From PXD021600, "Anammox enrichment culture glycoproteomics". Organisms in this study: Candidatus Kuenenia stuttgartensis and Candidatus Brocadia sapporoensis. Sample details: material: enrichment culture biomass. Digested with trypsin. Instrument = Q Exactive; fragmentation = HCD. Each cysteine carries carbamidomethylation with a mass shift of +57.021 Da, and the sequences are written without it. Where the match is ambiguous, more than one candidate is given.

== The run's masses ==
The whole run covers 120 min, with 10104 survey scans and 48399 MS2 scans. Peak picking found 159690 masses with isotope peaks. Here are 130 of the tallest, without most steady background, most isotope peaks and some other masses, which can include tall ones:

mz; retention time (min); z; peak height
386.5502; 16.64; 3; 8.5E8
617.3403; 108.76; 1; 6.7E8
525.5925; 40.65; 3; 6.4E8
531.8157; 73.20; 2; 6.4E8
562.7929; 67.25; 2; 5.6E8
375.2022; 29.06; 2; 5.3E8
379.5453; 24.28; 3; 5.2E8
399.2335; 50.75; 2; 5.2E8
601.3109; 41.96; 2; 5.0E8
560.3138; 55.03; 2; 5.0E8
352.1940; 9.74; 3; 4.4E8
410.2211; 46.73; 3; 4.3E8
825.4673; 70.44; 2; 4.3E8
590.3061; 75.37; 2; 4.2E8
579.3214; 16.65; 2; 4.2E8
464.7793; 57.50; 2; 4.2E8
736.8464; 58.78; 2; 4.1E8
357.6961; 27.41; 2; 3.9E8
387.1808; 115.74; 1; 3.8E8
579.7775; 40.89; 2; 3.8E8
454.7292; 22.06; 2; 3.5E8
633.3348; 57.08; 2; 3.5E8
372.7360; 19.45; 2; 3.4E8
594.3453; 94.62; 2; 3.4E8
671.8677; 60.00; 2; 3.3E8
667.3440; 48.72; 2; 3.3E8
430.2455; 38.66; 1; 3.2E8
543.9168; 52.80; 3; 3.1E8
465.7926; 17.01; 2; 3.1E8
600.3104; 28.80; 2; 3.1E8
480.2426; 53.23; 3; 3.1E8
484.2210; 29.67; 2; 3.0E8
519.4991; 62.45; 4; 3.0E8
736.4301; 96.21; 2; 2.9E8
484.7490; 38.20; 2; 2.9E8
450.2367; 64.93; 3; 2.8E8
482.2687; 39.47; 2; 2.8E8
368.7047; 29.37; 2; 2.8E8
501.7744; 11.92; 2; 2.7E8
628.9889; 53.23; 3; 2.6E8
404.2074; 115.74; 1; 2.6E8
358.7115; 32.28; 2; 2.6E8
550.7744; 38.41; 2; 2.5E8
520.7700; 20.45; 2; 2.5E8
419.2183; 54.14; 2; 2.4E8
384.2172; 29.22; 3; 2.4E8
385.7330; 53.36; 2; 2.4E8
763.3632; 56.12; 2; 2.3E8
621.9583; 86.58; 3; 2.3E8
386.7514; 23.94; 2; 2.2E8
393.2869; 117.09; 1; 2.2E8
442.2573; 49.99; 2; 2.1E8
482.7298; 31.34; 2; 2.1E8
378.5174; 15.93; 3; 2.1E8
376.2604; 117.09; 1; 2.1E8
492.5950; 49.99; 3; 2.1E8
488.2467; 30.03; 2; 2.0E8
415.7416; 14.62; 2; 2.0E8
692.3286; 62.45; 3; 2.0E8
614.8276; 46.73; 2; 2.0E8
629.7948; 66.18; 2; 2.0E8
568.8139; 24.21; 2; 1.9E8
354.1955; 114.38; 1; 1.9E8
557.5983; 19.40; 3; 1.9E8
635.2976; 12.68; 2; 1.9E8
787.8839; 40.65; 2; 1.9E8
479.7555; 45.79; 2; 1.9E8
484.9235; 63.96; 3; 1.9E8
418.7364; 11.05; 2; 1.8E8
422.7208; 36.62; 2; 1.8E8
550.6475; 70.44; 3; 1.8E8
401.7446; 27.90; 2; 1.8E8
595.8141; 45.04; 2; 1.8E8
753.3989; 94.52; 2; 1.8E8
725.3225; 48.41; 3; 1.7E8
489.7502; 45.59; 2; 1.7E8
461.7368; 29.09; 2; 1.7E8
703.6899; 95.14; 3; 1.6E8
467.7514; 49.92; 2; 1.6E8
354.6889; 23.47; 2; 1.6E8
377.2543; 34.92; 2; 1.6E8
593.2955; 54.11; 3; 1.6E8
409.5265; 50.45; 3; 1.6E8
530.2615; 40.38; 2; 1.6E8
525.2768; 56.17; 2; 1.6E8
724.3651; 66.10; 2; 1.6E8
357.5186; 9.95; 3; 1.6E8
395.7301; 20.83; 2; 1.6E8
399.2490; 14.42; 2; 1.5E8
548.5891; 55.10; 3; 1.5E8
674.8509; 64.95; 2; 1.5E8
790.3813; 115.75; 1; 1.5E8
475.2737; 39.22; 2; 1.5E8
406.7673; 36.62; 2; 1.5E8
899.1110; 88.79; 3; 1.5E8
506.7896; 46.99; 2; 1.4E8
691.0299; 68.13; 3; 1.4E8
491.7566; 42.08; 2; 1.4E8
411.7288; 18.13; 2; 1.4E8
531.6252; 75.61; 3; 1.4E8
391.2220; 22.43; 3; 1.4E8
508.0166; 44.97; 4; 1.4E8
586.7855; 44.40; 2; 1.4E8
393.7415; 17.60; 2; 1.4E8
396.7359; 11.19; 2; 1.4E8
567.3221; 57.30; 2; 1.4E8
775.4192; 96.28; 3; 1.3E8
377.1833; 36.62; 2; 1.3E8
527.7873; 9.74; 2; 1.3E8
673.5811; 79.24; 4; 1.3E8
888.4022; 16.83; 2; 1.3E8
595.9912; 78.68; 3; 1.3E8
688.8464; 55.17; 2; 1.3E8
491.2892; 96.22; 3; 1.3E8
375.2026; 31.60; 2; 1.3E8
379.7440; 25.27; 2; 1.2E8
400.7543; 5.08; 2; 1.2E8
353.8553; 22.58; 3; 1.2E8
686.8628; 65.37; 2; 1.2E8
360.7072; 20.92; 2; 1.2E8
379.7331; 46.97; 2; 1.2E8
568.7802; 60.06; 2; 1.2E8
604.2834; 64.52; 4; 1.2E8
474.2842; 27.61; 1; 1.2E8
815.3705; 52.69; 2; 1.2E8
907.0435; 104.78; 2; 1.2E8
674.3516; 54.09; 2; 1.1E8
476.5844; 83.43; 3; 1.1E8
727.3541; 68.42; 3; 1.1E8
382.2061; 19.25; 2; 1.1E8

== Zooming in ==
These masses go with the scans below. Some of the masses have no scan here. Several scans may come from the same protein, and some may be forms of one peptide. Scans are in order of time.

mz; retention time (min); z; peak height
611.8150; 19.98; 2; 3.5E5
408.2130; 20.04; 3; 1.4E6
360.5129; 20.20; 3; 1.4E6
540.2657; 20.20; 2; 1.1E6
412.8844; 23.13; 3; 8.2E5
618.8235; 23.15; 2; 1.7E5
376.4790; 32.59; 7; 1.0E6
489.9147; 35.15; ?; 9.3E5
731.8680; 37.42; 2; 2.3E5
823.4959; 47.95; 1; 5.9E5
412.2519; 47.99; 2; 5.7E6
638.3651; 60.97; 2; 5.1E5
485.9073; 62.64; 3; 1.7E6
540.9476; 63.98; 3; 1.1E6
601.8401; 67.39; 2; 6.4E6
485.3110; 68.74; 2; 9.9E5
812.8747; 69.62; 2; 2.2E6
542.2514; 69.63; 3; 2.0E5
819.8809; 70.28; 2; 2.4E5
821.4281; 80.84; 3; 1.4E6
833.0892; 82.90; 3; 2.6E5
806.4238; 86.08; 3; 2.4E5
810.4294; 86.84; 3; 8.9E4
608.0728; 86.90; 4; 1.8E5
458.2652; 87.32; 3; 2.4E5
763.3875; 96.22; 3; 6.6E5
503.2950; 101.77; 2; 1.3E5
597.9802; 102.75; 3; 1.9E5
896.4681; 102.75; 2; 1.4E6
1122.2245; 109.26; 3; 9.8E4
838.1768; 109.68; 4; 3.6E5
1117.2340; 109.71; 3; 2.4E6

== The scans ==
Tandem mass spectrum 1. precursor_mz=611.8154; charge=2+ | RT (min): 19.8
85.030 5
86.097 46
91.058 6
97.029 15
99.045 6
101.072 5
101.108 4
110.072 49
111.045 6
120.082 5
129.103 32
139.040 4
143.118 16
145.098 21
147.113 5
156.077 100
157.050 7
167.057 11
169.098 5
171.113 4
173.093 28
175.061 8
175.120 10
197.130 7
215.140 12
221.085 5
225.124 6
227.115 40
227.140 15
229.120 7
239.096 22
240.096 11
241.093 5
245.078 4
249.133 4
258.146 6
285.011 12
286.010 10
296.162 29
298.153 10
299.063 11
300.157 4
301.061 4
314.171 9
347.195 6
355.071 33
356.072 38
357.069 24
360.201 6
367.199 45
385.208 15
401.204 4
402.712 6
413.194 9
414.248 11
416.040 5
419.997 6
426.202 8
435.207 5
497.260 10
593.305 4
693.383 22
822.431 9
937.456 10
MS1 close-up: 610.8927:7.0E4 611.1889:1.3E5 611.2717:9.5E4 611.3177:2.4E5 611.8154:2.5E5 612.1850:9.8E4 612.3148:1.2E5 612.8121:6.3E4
Labelled peaks: 175.12 y1 +R; 360.20 y4 +GGA; 497.26 y5 +H; 693.38 y7 +PV; 347.20 y7++; 822.43 y8 +E; 937.46 y9 +D; 173.09 b2 +TA; 401.20 b4 +LD; 402.71 y8-H2O++; 145.10 a2; 300.16 internal ALD; 86.10 immonium L/I; 110.07 immonium H
Putative peptide: TALDEPVHGGAR (high)
Source protein: Conserved hypothetical cytochrome bc (Fusion) protein (qrc, Q1Q1H2, Kuenenia stuttgartiensis)

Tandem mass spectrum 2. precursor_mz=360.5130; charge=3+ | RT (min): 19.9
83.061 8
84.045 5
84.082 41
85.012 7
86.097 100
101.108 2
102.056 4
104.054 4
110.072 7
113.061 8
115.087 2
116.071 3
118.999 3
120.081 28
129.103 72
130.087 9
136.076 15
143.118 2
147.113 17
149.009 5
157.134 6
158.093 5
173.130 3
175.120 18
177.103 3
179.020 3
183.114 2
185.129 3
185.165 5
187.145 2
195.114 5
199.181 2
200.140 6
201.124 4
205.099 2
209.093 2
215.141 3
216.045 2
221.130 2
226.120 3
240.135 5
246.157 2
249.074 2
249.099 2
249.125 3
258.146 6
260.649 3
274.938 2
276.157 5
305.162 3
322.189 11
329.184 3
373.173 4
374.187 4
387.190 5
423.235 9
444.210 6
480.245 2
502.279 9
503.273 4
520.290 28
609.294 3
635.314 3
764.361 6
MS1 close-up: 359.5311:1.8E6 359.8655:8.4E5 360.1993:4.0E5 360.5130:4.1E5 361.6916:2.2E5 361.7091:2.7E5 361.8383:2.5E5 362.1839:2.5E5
Labelled peaks: 147.11 y1 +K; 276.16 y2 +E; 609.29 y5 +GFE; 374.19 b3 +NKM; 129.10 y1-H2O; 130.09 y1-NH3; 258.15 y2-H2O; 387.19 y3-H2O; 226.12 b2-NH3; 84.05 immonium E-H2O; 84.08 immonium K-NH3; 101.11 immonium K; 102.06 immonium E; 104.05 immonium M; 120.08 immonium F
Putative peptide: NKMPGFEEK (fairly high)
Source protein: Conserved hypothetical cytochrome bc (Fusion) protein (qrc, Q1Q1H2, Kuenenia stuttgartiensis)
Probably co-isolated: LAKEDPTFR, charge 3, m/z 359.53; its peaks: 175.12 y1; 185.13 b2; 322.19 y2; 423.24 y3; 520.29 y4; 635.31 y5; 764.36 y6

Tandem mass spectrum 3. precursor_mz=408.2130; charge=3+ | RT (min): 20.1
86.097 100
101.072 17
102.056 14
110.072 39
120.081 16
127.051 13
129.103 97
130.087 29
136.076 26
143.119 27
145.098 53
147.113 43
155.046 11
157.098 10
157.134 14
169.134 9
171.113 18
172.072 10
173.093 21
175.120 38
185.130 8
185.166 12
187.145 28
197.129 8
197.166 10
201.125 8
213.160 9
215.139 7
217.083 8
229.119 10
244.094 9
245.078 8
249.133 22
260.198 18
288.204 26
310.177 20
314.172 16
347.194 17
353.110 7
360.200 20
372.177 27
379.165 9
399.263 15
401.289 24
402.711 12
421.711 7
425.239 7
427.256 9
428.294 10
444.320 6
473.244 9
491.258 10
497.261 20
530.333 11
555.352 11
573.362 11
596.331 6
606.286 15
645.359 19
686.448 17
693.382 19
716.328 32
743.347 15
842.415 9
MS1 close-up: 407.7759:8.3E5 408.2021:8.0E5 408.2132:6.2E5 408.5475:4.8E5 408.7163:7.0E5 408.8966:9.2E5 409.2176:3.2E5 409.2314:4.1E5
Same neutral mass as scan 1, at another charge and at about the same time. The peaks in common include that scan's b2, y1, y4, y5, y7 and y7++.
Labelled peaks: 175.12 y1 +R; 360.20 y4 +GGA; 497.26 y5 +H; 249.13 y5++; 596.33 y6 +V; 693.38 y7 +P; 347.19 y7++; 173.09 b2 +TA; 402.71 y8-H2O++; 145.10 a2; 86.10 immonium L/I; 102.06 immonium E; 110.07 immonium H
Putative peptide: TALDEPVHGGAR (high)
Source protein: Conserved hypothetical cytochrome bc (Fusion) protein (qrc, Q1Q1H2, Kuenenia stuttgartiensis)

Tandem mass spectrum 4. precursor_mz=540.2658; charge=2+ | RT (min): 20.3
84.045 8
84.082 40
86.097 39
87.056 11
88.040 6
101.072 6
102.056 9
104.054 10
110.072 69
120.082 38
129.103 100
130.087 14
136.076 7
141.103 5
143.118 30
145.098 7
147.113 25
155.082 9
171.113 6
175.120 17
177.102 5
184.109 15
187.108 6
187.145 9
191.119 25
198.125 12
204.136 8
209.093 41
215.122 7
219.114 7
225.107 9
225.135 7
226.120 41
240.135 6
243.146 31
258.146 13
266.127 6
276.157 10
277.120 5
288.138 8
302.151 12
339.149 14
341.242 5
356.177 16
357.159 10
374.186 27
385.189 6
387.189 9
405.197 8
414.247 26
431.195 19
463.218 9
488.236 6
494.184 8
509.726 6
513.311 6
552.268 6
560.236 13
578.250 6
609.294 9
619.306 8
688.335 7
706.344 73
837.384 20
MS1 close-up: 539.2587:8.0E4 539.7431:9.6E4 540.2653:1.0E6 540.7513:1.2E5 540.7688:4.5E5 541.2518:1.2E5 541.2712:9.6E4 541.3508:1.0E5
The same neutral mass as scan 2, in a different charge state and at about the same time. The peaks in common include that scan's b3, y1, y2 and y5.
Labelled peaks: 147.11 y1 +K; 276.16 y2 +E; 405.20 y3 +E; 552.27 y4 +F; 609.29 y5 +G; 706.34 y6 +P; 837.38 y7 +M; 243.15 b2 +NK; 374.19 b3 +M; 129.10 y1-H2O; 130.09 y1-NH3; 258.15 y2-H2O; 387.19 y3-H2O; 688.34 y6-H2O; 225.14 b2-H2O; 226.12 b2-NH3; 356.18 b3-H2O; 357.16 b3-NH3; 87.06 a1; 302.15 internal PGF; 431.20 internal PGFE; 560.24 internal PGFEE; 84.05 immonium E-H2O; 84.08 immonium K-NH3; 102.06 immonium E; 104.05 immonium M; 120.08 immonium F
Putative peptide: NKMPGFEEK (high)
Source protein: Conserved hypothetical cytochrome bc (Fusion) protein (qrc, Q1Q1H2, Kuenenia stuttgartiensis)

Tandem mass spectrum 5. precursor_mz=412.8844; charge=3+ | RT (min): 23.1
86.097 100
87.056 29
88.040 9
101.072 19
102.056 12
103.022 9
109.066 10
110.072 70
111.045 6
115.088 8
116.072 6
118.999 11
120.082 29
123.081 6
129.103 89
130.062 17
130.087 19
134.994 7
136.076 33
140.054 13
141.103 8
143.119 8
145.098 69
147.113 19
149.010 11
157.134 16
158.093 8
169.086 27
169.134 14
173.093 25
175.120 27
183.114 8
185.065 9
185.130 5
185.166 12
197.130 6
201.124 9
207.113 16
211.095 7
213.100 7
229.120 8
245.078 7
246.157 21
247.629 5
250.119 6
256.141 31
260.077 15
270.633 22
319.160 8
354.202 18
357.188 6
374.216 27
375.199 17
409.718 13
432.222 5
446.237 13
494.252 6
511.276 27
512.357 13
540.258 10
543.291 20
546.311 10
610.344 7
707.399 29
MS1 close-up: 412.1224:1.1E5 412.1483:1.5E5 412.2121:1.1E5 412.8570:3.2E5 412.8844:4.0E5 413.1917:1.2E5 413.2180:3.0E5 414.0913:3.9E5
Labelled peaks: -
Putative peptide: no reliable match

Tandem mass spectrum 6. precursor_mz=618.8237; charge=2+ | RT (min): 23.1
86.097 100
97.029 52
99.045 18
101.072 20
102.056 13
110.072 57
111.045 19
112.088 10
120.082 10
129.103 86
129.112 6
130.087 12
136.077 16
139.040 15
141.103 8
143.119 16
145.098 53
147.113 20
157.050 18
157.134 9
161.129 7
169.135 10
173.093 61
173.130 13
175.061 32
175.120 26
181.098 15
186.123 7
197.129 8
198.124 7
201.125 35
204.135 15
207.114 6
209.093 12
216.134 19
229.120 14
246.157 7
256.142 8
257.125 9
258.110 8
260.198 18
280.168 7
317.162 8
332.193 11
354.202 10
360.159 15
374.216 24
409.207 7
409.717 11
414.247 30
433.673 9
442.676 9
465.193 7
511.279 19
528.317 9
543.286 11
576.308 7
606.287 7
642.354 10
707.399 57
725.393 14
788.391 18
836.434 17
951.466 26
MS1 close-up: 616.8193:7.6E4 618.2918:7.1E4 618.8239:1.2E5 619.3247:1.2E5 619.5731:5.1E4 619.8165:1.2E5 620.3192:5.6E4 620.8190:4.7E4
Labelled peaks: -
Putative peptide: not identified

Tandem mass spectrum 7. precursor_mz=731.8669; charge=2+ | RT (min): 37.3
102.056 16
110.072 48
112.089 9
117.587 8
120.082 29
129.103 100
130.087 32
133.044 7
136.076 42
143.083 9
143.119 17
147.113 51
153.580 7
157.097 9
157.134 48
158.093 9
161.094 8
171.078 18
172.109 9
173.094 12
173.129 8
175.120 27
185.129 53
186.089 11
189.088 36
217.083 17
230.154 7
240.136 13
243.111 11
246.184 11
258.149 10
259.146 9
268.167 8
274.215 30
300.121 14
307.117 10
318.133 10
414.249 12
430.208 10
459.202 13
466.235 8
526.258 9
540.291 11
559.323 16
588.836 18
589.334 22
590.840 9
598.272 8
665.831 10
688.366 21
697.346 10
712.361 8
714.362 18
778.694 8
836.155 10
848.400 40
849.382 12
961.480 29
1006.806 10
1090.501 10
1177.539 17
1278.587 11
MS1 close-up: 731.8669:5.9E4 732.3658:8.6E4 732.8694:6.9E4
Labelled peaks: 147.11 y1 +K; 246.18 y2 +V; 559.32 y5 +NQA; 688.37 y6 +E; 848.40 y7 +C; 961.48 y8 +L; 1278.59 y11 +TSE; 185.13 b2 +IA; 129.10 y1-H2O; 130.09 y1-NH3; 268.17 b3-H2O; 157.13 a2; 300.12 internal TSE-H2O; 318.13 internal TSE; 102.06 immonium E; 133.04 immonium C(cam)
Putative peptide: IATSELCENQAVK (high)
Source protein: Similar to GMP synthase [glutamine-hydrolyzing] (guaA, Q1PUU6, Kuenenia stuttgartiensis)

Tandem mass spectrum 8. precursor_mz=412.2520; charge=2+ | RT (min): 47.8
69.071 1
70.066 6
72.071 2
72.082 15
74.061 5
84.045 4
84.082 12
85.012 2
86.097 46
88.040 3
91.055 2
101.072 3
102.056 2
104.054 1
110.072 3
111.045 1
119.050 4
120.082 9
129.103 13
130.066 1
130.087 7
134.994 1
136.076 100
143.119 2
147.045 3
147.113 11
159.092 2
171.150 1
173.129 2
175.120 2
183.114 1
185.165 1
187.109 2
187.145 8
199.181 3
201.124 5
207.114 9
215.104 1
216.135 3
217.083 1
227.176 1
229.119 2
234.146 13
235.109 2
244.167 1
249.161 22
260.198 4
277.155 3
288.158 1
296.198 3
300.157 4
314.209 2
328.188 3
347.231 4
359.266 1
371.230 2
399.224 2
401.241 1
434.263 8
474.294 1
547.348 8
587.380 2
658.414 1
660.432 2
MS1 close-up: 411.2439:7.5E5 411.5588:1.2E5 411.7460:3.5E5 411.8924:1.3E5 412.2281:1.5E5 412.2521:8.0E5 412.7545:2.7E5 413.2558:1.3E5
Labelled peaks: 147.11 y1 +K; 234.15 y2 +S; 347.23 y3 +L; 434.26 y4 +S; 547.35 y5 +I; 660.43 y6 +L; 277.16 b2 +YL; 129.10 y1-H2O; 130.09 y1-NH3; 216.14 y2-H2O; 249.16 a2; 173.13 internal IS-CO; 183.11 internal IS-H2O; 199.18 internal LI-CO; 201.12 internal IS; 227.18 internal LI; 288.16 internal SLS; 296.20 internal LIS-H2O; 314.21 internal LIS; 401.24 internal ISLS; 84.08 immonium K-NH3; 86.10 immonium L/I; 136.08 immonium Y
Putative peptide: YLISLSK (high)
Source protein: Conserved hypothetical cytochrome bc (Fusion) protein (qrc, Q1Q1H2, Kuenenia stuttgartiensis)

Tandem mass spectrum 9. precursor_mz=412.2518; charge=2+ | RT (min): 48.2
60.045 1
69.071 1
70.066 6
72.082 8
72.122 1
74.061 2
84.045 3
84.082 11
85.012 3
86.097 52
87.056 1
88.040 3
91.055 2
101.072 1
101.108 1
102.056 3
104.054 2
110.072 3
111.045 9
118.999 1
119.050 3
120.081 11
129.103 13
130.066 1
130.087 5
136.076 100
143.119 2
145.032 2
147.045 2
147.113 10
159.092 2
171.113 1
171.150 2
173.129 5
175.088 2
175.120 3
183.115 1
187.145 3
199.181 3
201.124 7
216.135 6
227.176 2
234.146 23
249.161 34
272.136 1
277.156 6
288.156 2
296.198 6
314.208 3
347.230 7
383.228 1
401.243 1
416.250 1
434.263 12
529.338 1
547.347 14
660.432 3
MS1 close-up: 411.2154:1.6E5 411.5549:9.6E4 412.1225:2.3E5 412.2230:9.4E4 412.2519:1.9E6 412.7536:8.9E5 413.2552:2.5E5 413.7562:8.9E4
The same precursor as scan 8 and at about the same time. Recurring here: scan 8's b2, y1, y2, y3, y4, y5 and y6.
Labelled peaks: 147.11 y1 +K; 234.15 y2 +S; 347.23 y3 +L; 434.26 y4 +S; 547.35 y5 +I; 660.43 y6 +L; 277.16 b2 +YL; 129.10 y1-H2O; 130.09 y1-NH3; 216.14 y2-H2O; 416.25 y4-H2O; 529.34 y5-H2O; 249.16 a2; 173.13 internal IS-CO; 183.12 internal IS-H2O; 199.18 internal LI-CO; 201.12 internal IS; 227.18 internal LI; 288.16 internal SLS; 296.20 internal LIS-H2O; 314.21 internal LIS; 401.24 internal ISLS; 60.05 immonium S; 84.08 immonium K-NH3; 86.10 immonium L/I; 101.11 immonium K; 136.08 immonium Y
Putative peptide: YLISLSK (high)
Source protein: Conserved hypothetical cytochrome bc (Fusion) protein (qrc, Q1Q1H2, Kuenenia stuttgartiensis)

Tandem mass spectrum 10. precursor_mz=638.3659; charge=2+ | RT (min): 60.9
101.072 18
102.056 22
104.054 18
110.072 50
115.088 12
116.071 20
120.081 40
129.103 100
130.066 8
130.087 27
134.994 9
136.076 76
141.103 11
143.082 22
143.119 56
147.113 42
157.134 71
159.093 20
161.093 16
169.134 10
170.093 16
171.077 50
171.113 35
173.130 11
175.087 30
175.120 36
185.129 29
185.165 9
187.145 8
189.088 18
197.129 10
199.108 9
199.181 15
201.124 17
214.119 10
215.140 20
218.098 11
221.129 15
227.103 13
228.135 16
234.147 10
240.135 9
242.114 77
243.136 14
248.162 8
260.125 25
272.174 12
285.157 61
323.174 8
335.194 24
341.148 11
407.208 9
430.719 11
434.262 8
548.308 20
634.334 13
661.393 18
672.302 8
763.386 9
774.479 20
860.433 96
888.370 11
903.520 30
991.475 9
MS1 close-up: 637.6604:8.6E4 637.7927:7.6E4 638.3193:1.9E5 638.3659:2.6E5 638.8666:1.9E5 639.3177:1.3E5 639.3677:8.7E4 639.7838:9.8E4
Labelled peaks: 147.11 y1 +K; 248.16 y2 +T; 335.19 y3 +S; 434.26 y4 +V; 548.31 y5 +N; 661.39 y6 +I; 774.48 y7 +L; 903.52 y8 +E; 189.09 b2 +ST; 260.13 b3 +A; 129.10 y1-H2O; 130.09 y1-NH3; 171.08 b2-H2O; 242.11 b3-H2O; 161.09 a2; 102.06 immonium E
Putative peptide: STAIELINVSTK (high)
Source protein: NYN domain-containing protein (KsCSTR_32140, Q1Q4R9, Kuenenia stuttgartiensis)
Probably co-isolated: GLNMPENITMR, charge 2, m/z 638.32; its peaks: 171.11 b2; 175.12 y1; 285.16 b3; 407.21 y3; 634.33 y5; 860.43 y7; 991.48 y8

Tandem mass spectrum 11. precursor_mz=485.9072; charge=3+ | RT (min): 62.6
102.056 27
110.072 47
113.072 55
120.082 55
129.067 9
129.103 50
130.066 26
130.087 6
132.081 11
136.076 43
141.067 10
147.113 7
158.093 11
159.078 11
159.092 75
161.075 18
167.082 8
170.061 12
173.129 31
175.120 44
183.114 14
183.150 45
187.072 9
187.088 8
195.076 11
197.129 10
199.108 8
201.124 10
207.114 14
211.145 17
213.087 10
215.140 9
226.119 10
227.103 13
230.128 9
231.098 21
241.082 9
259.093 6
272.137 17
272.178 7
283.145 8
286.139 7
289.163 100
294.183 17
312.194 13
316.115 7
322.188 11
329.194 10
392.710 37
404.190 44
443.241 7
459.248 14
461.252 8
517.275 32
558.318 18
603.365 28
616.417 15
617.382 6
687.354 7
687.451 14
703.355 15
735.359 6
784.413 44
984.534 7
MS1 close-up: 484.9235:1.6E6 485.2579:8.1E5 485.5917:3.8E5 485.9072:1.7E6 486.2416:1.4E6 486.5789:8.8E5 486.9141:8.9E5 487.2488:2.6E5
Labelled peaks: 175.12 y1 +R; 289.16 y2 +N; 404.19 y3 +D; 517.28 y4 +I; 703.36 y5 +W; 461.25 b4; 272.14 y2-NH3; 443.24 b4-H2O; 158.09 a2; 102.06 immonium E; 120.08 immonium F; 136.08 immonium Y; 159.09 immonium W
Putative peptide: ANKFYEWIDNR (high)
Source protein: Conserved hypothetical cytochrome bc (Fusion) protein (qrc, Q1Q1H2, Kuenenia stuttgartiensis)
Probably co-isolated: EEPLTVPEVHFR, charge 3, m/z 484.92; its peaks: 259.09 b2; 322.19 y2; 459.25 y3; 558.32 y4; 784.41 y6; 984.53 y8

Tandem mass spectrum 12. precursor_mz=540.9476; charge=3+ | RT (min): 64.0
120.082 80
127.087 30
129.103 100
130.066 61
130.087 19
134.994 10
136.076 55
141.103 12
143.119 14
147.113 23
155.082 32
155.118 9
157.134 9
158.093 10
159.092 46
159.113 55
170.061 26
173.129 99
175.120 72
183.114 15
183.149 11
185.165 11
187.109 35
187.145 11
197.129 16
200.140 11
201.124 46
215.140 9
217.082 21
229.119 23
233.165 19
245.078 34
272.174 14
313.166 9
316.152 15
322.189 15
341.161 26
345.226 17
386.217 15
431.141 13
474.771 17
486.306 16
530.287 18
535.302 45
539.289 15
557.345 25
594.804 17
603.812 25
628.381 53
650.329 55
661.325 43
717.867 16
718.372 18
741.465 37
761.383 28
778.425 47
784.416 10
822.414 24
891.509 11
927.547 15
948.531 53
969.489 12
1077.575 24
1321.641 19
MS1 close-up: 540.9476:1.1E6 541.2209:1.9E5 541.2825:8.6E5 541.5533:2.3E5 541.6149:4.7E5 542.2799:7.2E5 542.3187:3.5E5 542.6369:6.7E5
Labelled peaks: 175.12 y1 +R; 322.19 y2 +F; 535.30 y4 +NV; 650.33 y5 +D; 778.43 y6 +K; 891.51 y7 +L; 948.53 y8 +G; 474.77 y8++; 1077.58 y9 +E; 539.29 y9++; 603.81 y10++ +E; 1321.64 y11 +D; 661.33 y11++; 717.87 y12++ +I; 761.38 y13++ +S; 187.11 b2 +VS; 158.09 y1-NH3; 530.29 y9-H2O++; 594.80 y10-H2O++; 159.11 a2; 316.15 internal SID; 431.14 internal DEEG; 120.08 immonium F; 718.37 y12++ isotope
Putative peptide: VSIDEEGLKDNVFR (high)
Source protein: Similar to GMP synthase [glutamine-hydrolyzing] (guaA, Q1PUU6, Kuenenia stuttgartiensis)

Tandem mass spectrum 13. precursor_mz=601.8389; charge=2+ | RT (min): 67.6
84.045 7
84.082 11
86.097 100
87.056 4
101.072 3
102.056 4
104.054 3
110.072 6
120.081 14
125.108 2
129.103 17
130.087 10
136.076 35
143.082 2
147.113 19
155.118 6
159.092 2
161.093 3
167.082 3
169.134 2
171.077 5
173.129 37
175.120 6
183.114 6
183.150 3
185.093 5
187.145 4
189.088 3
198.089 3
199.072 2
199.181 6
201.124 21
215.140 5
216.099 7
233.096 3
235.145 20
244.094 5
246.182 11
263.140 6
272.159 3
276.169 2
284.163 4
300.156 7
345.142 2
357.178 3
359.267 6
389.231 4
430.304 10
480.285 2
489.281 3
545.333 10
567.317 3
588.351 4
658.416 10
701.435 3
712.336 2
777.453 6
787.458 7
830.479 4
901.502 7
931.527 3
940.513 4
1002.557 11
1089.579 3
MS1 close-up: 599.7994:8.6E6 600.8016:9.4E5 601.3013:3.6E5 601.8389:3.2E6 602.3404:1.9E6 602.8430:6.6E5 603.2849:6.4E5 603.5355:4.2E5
Labelled peaks: 147.11 y1 +K; 246.18 y2 +V; 359.27 y3 +L; 430.30 y4 +A; 545.33 y5 +D; 658.42 y6 +L; 787.46 y7 +E; 901.50 y8 +N; 1002.56 y9 +T; 1089.58 y10 +S; 201.12 b2 +LS; 129.10 y1-H2O; 130.09 y1-NH3; 183.11 b2-H2O; 284.16 b3-H2O; 173.13 a2; 161.09 internal ST-CO; 171.08 internal ST-H2O; 189.09 internal ST; 198.09 internal TN-H2O; 216.10 internal TN; 244.09 internal NE; 300.16 internal LDA; 345.14 internal TNE; 357.18 internal NEL; 84.05 immonium E-H2O; 84.08 immonium K-NH3; 86.10 immonium L/I; 87.06 immonium N; 102.06 immonium E
Putative peptide: LSTNELDALVK (high)
Source protein: Conserved hypothetical cytochrome bc (Fusion) protein (qrc, Q1Q1H2, Kuenenia stuttgartiensis)

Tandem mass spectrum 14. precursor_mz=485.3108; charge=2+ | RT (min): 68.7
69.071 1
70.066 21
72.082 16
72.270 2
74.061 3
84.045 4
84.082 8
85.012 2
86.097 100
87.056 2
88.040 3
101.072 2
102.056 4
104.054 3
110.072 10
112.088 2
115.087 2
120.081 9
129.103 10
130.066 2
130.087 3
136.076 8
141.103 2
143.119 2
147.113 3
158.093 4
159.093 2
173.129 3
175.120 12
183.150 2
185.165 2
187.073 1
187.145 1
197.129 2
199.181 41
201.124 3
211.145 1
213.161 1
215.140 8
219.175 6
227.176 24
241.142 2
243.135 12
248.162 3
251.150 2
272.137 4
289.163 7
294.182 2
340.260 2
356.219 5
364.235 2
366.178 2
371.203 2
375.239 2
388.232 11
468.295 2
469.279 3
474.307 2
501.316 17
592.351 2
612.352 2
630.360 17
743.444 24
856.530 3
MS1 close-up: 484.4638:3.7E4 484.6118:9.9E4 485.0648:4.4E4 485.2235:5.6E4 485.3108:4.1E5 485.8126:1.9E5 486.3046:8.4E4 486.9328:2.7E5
Labelled peaks: 175.12 y1 +R; 289.16 y3 +GG; 388.23 y4 +V; 501.32 y5 +I; 630.36 y6 +E; 743.44 y7 +L; 856.53 y8 +L; 227.18 b2 +LL; 340.26 b3 +L; 158.09 y1-NH3; 272.14 y3-NH3; 371.20 y4-NH3; 612.35 y6-H2O; 199.18 a2; 185.17 internal IV-CO; 213.16 internal IV; 215.14 internal LE-CO; 243.14 internal LE; 356.22 internal LLE; 72.08 immonium V; 84.05 immonium E-H2O; 86.10 immonium L/I; 102.06 immonium E; 112.09 immonium R-NH3
Putative peptide: LLLEIVGGR (high)
Source protein: NYN domain-containing protein (KsCSTR_32140, Q1Q4R9, Kuenenia stuttgartiensis)

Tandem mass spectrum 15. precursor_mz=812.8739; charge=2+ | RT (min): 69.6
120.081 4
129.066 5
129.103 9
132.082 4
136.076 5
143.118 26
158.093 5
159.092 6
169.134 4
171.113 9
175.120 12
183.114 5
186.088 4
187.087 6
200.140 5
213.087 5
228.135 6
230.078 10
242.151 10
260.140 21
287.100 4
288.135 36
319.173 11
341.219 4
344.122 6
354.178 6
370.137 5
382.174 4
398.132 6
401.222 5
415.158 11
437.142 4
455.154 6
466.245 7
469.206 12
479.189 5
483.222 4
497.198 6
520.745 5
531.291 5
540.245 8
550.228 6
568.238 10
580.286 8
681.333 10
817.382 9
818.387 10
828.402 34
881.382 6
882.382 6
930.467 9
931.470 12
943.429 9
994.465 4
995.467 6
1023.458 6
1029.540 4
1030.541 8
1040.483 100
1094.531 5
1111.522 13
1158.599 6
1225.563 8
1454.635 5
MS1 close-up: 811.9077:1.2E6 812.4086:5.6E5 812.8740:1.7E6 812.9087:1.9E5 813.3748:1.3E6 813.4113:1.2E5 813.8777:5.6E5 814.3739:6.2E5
Labelled peaks: 175.12 y1 +R; 319.17 y3 +GS; 466.25 y4 +F; 580.29 y5 +N; 681.33 y6 +T; 828.40 y7 +F; 943.43 y8 +D; 1040.48 y9 +P; 520.75 y9++; 1111.52 y10 +A; 1225.56 y11 +N; 1454.64 y14 +GGD; 171.11 b2 +GI; 228.14 b3 +G; 158.09 y1-NH3; 1023.46 y9-NH3; 382.17 b5-H2O; 497.20 b6-NH3; 568.24 b7-NH3; 143.12 a2; 200.14 a3; 186.09 internal NA; 213.09 internal PD; 230.08 internal DN; 287.10 internal GDN; 344.12 internal GGDN; 120.08 immonium F
Putative peptide: GIGGDNAPDFTNFGSR (high)
Source protein: Conserved hypothetical cytochrome bc (Fusion) protein (qrc, Q1Q1H2, Kuenenia stuttgartiensis)

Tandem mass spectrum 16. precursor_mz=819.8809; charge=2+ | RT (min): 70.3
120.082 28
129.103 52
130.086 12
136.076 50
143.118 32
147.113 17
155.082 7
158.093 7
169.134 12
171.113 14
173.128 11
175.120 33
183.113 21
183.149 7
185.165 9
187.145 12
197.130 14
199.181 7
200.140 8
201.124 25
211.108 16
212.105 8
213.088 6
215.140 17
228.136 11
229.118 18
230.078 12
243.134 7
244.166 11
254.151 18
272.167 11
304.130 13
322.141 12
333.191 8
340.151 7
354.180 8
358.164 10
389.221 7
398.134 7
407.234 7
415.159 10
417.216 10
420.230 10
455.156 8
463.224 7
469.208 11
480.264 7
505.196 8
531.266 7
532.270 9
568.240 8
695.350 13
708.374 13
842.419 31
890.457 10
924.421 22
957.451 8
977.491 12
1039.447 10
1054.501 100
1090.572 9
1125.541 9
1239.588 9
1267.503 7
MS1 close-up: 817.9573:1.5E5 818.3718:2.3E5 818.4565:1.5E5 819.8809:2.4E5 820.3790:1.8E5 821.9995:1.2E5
Labelled peaks: -
Putative peptide: unknown

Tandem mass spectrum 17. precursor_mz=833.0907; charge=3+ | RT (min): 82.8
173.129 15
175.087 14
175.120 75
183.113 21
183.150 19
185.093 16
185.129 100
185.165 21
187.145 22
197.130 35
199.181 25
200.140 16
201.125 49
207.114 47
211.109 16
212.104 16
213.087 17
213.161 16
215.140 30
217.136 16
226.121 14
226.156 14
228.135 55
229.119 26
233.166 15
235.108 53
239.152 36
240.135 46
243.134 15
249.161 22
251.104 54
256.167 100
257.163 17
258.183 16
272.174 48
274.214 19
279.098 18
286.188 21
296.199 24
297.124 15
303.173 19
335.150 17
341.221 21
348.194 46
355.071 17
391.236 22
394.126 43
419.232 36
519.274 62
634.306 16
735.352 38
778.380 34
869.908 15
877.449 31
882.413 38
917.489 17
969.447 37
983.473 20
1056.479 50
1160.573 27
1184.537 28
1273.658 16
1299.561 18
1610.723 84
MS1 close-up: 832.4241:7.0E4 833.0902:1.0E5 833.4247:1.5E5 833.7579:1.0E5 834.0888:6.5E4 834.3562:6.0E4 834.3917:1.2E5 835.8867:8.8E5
Labelled peaks: 175.12 y1 +R; 335.15 y2 +C; 519.27 y4 +AL; 634.31 y5 +D; 735.35 y6 +T; 882.41 y7 +F; 969.45 y8 +S; 1056.48 y9 +S; 1184.54 y10 +Q; 1299.56 y11 +D; 1610.72 y14 +PDV; 869.91 y15++ +K; 983.47 y17++ +VQ; 185.13 b2 +AI; 256.17 b3 +A; 419.23 b4 +Y; 391.24 a4; 341.22 internal IVQ; 348.19 internal IAY
Putative peptide: AIAYIVQKPDVDQSSFTDALCR (high)
Source protein: NYN domain-containing protein (KsCSTR_32140, Q1Q4R9, Kuenenia stuttgartiensis)

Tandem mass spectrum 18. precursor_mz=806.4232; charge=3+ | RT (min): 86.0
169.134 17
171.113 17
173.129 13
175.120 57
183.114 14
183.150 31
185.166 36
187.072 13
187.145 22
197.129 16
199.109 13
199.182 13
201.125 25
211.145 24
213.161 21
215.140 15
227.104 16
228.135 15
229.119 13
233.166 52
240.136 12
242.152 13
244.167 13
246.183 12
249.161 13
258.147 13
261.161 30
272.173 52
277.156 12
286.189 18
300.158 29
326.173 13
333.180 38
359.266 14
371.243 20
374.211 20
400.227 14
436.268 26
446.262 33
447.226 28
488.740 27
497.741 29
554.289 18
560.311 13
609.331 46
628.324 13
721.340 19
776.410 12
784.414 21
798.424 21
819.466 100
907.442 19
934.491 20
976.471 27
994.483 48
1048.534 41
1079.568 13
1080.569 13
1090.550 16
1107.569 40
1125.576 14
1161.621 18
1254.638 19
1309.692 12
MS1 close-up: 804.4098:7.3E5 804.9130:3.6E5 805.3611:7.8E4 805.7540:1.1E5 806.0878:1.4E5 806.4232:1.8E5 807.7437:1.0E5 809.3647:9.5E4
Labelled peaks: 333.18 y3 +GEK; 446.26 y4 +L; 609.33 y5 +Y; 819.47 y7 +PI; 934.49 y8 +D; 1048.53 y9 +N; 1161.62 y10 +L; 436.27 b4; 776.41 b8; 907.44 b9 +M; 994.48 b10 +S; 497.74 b10++; 1107.57 b11 +I; 554.29 b11++; 1254.64 b12 +F; 258.15 y2-H2O; 976.47 b10-H2O; 488.74 b10-H2O++; 1090.55 b11-NH3; 1079.57 a11; 300.16 internal LGE; 326.17 internal DPI; 374.21 internal PIY; 1080.57 a11 isotope
Putative peptide: KGIHPEGGMSIFLNDPIYLGEK isolated at M+2 (high)
Source protein: Conserved hypothetical cytochrome bc (Fusion) protein (qrc, Q1Q1H2, Kuenenia stuttgartiensis)

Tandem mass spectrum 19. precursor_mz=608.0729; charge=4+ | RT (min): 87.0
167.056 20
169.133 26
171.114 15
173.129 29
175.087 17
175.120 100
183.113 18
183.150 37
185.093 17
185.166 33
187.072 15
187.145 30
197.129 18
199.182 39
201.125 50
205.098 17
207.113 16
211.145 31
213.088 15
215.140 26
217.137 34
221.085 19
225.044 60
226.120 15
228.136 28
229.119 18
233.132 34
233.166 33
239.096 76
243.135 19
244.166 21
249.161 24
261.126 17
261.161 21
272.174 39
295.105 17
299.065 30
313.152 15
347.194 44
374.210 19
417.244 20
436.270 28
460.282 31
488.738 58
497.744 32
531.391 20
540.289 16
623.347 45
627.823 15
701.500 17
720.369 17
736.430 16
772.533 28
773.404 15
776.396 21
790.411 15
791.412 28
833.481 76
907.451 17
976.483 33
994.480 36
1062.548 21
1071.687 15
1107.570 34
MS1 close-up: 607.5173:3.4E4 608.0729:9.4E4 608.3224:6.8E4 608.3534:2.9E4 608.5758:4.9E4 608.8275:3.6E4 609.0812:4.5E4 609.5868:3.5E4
Labelled peaks: 347.19 y3 +GE(me)K; 460.28 y4 +L; 623.35 y5 +Y; 736.43 y6 +I; 833.48 y7 +P; 417.24 y7++; 1062.55 y9 +ND; 436.27 b4; 907.45 b9; 994.48 b10 +S; 497.74 b10++; 1107.57 b11 +I; 627.82 b12++ +F; 976.48 b10-H2O; 488.74 b10-H2O++; 374.21 internal PIY
Putative peptide: KGIHPEGGMSIFLNDPIYLGE(me)K (fairly high)
Source protein: Conserved hypothetical cytochrome bc (Fusion) protein (qrc, Q1Q1H2, Kuenenia stuttgartiensis)

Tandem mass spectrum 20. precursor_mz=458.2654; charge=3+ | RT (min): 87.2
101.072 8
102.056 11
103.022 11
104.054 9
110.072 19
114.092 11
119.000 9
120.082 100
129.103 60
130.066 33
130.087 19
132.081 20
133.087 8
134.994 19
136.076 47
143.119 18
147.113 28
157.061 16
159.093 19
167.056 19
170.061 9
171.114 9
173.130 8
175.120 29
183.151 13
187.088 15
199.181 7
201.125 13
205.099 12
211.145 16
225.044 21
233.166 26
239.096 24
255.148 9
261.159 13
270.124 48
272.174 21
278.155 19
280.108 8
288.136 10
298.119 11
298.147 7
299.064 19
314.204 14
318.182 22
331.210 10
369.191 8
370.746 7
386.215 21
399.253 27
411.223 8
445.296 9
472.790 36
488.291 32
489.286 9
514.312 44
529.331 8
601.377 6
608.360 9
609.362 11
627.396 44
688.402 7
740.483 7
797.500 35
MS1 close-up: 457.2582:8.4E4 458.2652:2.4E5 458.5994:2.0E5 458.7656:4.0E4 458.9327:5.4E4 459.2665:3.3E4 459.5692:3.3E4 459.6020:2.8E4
Labelled peaks: 175.12 y1 +R; 272.17 y2 +P; 386.22 y3 +N; 514.31 y4 +K; 627.40 y5 +L; 314.20 y5++; 740.48 y6 +L; 370.75 y6++; 797.50 y7 +G; 399.25 y7++; 472.79 y8++ +F; 529.33 y9++ +L; 255.15 y2-NH3; 369.19 y3-NH3; 298.12 b2-H2O; 102.06 a1; 288.14 a2; 318.18 internal LFG; 120.08 immonium F; 159.09 immonium W
Putative peptide: EWLFGLLKNPR (high)
Source protein: Conserved hypothetical cytochrome bc (Fusion) protein (qrc, Q1Q1H2, Kuenenia stuttgartiensis)

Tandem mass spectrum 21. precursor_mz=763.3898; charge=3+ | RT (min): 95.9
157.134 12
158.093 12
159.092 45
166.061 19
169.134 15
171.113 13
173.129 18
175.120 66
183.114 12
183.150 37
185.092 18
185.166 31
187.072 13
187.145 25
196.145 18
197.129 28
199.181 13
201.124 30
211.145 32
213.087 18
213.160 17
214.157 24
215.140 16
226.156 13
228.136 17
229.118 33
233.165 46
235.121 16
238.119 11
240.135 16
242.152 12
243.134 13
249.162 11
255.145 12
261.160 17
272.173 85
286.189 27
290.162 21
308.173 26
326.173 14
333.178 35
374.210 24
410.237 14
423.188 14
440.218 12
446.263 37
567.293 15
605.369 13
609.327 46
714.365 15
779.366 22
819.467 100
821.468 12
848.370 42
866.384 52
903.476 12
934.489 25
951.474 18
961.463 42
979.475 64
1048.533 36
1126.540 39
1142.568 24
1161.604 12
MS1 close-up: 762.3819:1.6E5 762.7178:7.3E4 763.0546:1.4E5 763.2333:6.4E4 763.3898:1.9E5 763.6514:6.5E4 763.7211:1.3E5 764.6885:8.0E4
Labelled peaks: 333.18 y3 +GEK; 446.26 y4 +L; 609.33 y5 +Y; 819.47 y7 +PI; 410.24 y7++; 934.49 y8 +D; 1048.53 y9 +N; 171.11 b2 +GI; 308.17 b3 +H; 866.38 b9; 979.48 b10 +I; 1126.54 b11 +F; 290.16 b3-H2O; 848.37 b9-H2O; 961.46 b10-H2O; 951.47 a10; 326.17 internal DPI; 374.21 internal PIY; 440.22 internal LNDP
Putative peptide: GIHPEGGMSIFLNDPIYLGEK isolated at M+1 (high)
Source protein: Conserved hypothetical cytochrome bc (Fusion) protein (qrc, Q1Q1H2, Kuenenia stuttgartiensis)

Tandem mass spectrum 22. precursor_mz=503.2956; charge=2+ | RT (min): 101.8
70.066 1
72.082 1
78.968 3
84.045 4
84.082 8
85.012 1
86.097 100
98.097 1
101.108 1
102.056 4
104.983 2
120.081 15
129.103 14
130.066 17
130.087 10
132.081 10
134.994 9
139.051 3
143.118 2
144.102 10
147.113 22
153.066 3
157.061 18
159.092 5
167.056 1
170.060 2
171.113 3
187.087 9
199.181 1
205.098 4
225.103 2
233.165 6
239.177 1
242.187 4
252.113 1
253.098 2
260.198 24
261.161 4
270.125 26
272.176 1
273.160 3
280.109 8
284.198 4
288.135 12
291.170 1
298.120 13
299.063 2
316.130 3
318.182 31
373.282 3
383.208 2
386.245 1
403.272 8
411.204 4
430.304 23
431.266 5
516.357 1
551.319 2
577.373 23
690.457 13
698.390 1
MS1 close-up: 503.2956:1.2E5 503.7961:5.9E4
Against scan 20, the neutral mass is about 367.20 Da lighter. Moved by the same mass: that scan's y4 to 147.11 (y1 here), y5 to 260.20 (y2 here), y6 to 373.28 (y3 here), y7 to 430.30 (y4 here).
Labelled peaks: 147.11 y1 +K; 260.20 y2 +L; 373.28 y3 +L; 430.30 y4 +G; 577.37 y5 +F; 690.46 y6 +L; 316.13 b2 +EW; 129.10 y1-H2O; 130.09 y1-NH3; 242.19 y2-H2O; 298.12 b2-H2O; 411.20 b3-H2O; 102.06 a1; 288.14 a2; 143.12 internal GL-CO; 171.11 internal GL; 205.10 internal FG; 233.17 internal LF-CO; 261.16 internal LF; 284.20 internal GLL; 318.18 internal LFG; 431.27 internal LFGL; 84.05 immonium E-H2O; 84.08 immonium K-NH3; 86.10 immonium L/I; 101.11 immonium K; 120.08 immonium F; 159.09 immonium W
Putative peptide: EWLFGLLK (high)
Source protein: Conserved hypothetical cytochrome bc (Fusion) protein (qrc, Q1Q1H2, Kuenenia stuttgartiensis)

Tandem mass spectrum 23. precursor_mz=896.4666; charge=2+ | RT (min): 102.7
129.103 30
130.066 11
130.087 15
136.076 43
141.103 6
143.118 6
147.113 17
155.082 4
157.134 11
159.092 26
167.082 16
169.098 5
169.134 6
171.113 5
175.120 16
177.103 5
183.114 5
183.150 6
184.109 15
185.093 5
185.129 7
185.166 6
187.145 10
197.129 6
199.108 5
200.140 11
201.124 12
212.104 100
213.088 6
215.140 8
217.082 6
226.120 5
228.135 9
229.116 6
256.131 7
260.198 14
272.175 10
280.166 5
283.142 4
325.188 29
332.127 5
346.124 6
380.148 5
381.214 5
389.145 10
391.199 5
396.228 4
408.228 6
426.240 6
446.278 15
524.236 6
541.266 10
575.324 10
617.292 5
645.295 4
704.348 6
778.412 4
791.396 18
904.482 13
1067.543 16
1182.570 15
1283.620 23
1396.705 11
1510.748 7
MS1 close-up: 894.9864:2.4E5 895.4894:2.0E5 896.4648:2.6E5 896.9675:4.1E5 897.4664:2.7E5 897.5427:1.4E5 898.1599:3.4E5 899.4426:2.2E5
Labelled peaks: 147.11 y1 +K; 260.20 y2 +L; 446.28 y3 +W; 575.32 y4 +E; 791.40 y6 +SE; 904.48 y7 +L; 1067.54 y8 +Y; 1182.57 y9 +D; 1283.62 y10 +T; 1396.71 y11 +L; 1510.75 y12 +N; 185.13 b2 +IA; 396.23 b4 +PN; 129.10 y1-H2O; 130.09 y1-NH3; 157.13 a2; 283.14 internal APN; 325.19 internal PNL; 346.12 internal SEE; 380.15 internal TDY; 426.24 internal PNLT; 541.27 internal PNLTD; 136.08 immonium Y; 159.09 immonium W
Putative peptide: IAPNLTDYLSEEWLK (high)
Source protein: Conserved hypothetical cytochrome bc (Fusion) protein (qrc, Q1Q1H2, Kuenenia stuttgartiensis)

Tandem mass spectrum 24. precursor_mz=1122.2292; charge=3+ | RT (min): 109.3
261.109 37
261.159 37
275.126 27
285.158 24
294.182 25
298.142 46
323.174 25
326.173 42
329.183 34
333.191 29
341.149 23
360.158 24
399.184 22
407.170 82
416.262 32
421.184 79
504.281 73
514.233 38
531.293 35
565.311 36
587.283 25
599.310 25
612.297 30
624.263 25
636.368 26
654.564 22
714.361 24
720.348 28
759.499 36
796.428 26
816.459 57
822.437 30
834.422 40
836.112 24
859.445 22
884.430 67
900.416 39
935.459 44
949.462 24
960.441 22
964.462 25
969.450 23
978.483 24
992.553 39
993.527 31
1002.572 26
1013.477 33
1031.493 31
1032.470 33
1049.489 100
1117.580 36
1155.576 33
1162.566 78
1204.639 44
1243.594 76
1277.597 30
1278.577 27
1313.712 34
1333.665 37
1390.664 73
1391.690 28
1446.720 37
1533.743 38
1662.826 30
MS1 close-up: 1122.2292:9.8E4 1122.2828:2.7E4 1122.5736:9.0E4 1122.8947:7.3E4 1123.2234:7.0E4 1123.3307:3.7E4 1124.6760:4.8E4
Labelled peaks: 504.28 y4; 720.35 y6 +TD; 935.46 y8 +TN; 1049.49 y9 +N; 1162.57 y10 +L; 1446.72 y13 +GNL; 1533.74 y14 +S; 1391.69 y24++; 900.42 b8; 1013.48 b9 +I; 1243.59 b11 +TE; 1390.66 b12 +F; 1031.49 y9-H2O; 1032.47 y9-NH3; 285.16 internal GNL; 329.18 internal LSQ
Putative peptide: LPEGSVW(ox)DITEFLLSQSGNLLNTNTDSLER (very low)
Source protein: Conserved hypothetical cytochrome bc (Fusion) protein (qrc, Q1Q1H2, Kuenenia stuttgartiensis), if the peptide is right

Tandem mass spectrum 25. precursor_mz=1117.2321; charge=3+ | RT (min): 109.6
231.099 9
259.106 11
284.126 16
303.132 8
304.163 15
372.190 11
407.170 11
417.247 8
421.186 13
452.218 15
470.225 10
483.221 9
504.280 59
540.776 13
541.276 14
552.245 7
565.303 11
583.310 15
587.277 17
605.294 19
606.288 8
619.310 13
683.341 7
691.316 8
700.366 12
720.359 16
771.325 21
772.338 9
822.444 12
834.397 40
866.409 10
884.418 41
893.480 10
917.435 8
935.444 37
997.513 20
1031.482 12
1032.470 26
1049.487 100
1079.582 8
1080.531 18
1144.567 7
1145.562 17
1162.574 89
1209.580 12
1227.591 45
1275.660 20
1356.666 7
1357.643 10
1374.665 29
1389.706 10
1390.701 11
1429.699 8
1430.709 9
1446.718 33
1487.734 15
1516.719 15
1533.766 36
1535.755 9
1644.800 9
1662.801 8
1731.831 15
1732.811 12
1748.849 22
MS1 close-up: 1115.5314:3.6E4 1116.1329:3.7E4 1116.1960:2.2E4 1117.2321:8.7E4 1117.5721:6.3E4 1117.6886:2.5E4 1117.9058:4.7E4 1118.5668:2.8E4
Labelled peaks: 304.16 y2 +ER; 417.25 y3 +L; 504.28 y4 +S; 619.31 y5 +D; 720.36 y6 +T; 834.40 y7 +N; 935.44 y8 +T; 1049.49 y9 +N; 1162.57 y10 +L; 1275.66 y11 +L; 1389.71 y12 +N; 1446.72 y13 +G; 1533.77 y14 +S; 1748.85 y16 +SQ; 583.31 b6; 884.42 b8 +WD; 997.51 b9 +I; 1227.59 b11 +TE; 1374.67 b12 +F; 1487.73 b13 +L; 917.44 y8-H2O; 1031.48 y9-H2O; 1032.47 y9-NH3; 1144.57 y10-H2O; 1145.56 y10-NH3; 1429.70 y13-NH3; 1516.72 y14-NH3; 1644.80 y15-NH3; 1731.83 y16-NH3; 565.30 b6-H2O; 866.41 b8-H2O; 1080.53 b10-H2O; 1209.58 b11-H2O; 1356.67 b12-H2O; 231.10 internal TE; 259.11 internal SGN; 284.13 internal PEG; 303.13 internal SQS; 372.19 internal SGNL; 470.23 internal PEGSV; 1390.70 y12 isotope; 1430.71 y13-NH3 isotope
Putative peptide: LPEGSVWDITEFLLSQSGNLLNTNTDSLER isolated at M+1 (high)
Source protein: Conserved hypothetical cytochrome bc (Fusion) protein (qrc, Q1Q1H2, Kuenenia stuttgartiensis)

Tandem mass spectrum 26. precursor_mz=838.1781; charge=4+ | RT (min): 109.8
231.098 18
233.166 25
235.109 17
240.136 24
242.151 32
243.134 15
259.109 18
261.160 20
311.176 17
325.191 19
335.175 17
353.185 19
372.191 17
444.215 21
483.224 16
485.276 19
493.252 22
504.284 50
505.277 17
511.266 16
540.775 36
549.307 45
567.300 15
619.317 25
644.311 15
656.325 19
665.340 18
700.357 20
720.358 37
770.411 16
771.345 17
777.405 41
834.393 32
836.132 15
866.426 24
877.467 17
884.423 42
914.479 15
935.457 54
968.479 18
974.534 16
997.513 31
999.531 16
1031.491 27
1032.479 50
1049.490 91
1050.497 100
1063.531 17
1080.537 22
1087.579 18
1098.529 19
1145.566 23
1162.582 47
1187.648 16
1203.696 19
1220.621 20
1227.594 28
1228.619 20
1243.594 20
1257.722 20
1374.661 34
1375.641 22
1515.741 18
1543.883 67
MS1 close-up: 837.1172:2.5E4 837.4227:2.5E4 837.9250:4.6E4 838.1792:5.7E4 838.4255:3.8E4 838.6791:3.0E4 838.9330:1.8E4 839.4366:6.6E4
Labelled peaks: 504.28 y4; 619.32 y5 +D; 720.36 y6 +T; 834.39 y7 +N; 935.46 y8 +T; 1049.49 y9 +N; 1162.58 y10 +L; 884.42 b8; 997.51 b9 +I; 1098.53 b10 +T; 1227.59 b11 +E; 1374.66 b12 +F; 1031.49 y9-H2O; 1032.48 y9-NH3; 1145.57 y10-NH3; 1515.74 y14-H2O; 866.43 y16-NH3++; 1080.54 b10-H2O; 372.19 internal SGNL; 1050.50 y9 isotope
Putative peptide: LPEGSVWDITEFLLSQSGNLLNTNTDSLER isolated at M+1 (fairly high)
Source protein: Conserved hypothetical cytochrome bc (Fusion) protein (qrc, Q1Q1H2, Kuenenia stuttgartiensis)

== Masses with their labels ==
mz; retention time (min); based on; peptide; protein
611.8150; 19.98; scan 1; TALDEPVHGGAR; qrc
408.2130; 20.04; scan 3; TALDEPVHGGAR; qrc
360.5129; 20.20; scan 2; NKMPGFEEK; qrc
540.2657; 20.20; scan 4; NKMPGFEEK; qrc
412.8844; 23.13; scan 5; unassigned; -
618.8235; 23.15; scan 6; unassigned; -
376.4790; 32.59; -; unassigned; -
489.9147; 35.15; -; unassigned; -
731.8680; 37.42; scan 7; IATSELCENQAVK; guaA
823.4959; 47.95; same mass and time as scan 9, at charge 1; YLISLSK; qrc
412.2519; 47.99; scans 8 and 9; YLISLSK; qrc
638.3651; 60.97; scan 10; STAIELINVSTK; NYN domain-containing protein (Q1Q4R9)
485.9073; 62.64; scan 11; ANKFYEWIDNR; qrc
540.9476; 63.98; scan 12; VSIDEEGLKDNVFR; guaA
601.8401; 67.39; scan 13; LSTNELDALVK; qrc
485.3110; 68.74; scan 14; LLLEIVGGR; NYN domain-containing protein (Q1Q4R9)
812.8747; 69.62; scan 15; GIGGDNAPDFTNFGSR; qrc
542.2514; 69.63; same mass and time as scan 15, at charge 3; GIGGDNAPDFTNFGSR; qrc
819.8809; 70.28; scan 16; unassigned; -
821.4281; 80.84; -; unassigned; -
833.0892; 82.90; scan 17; AIAYIVQKPDVDQSSFTDALCR; NYN domain-containing protein (Q1Q4R9)
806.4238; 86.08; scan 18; KGIHPEGGMSIFLNDPIYLGEK isolated at M+2; qrc
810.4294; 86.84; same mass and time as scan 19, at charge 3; KGIHPEGGMSIFLNDPIYLGE(me)K; qrc
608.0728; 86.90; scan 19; KGIHPEGGMSIFLNDPIYLGE(me)K; qrc
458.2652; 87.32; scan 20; EWLFGLLKNPR; qrc
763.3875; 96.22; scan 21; GIHPEGGMSIFLNDPIYLGEK isolated at M+1; qrc
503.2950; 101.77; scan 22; EWLFGLLK; qrc
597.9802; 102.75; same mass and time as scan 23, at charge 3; IAPNLTDYLSEEWLK; qrc
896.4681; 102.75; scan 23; IAPNLTDYLSEEWLK; qrc
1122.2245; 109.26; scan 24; LPEGSVW(ox)DITEFLLSQSGNLLNTNTDSLER (only a guess); qrc, if the peptide is right
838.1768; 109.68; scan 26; LPEGSVWDITEFLLSQSGNLLNTNTDSLER isolated at M+1; qrc
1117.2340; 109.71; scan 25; LPEGSVWDITEFLLSQSGNLLNTNTDSLER isolated at M+1; qrc

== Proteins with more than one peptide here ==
- Scans 1, 2, 3, 4, 8, 9, 11, 13, 15, 18, 19, 20, 21, 22, 23, 25 and 26: 12 peptides of Conserved hypothetical cytochrome bc (Fusion) protein (qrc, Q1Q1H2, Kuenenia stuttgartiensis). These scans cover residues 2-12, 21-32, 377-398, 412-438, 454-483, 507-521 and 537-563 of its 630 residues. Scan 24 may belong here too.
- Scans 7 and 12: 2 peptides of Similar to GMP synthase [glutamine-hydrolyzing] (guaA, Q1PUU6, Kuenenia stuttgartiensis). These scans cover residues 114-127 and 152-164 of its 244 residues.
- Scans 10, 14 and 17: 3 peptides of NYN domain-containing protein (KsCSTR_32140, Q1Q4R9, Kuenenia stuttgartiensis). These scans cover residues 39-47, 52-73 and 144-155 of its 177 residues.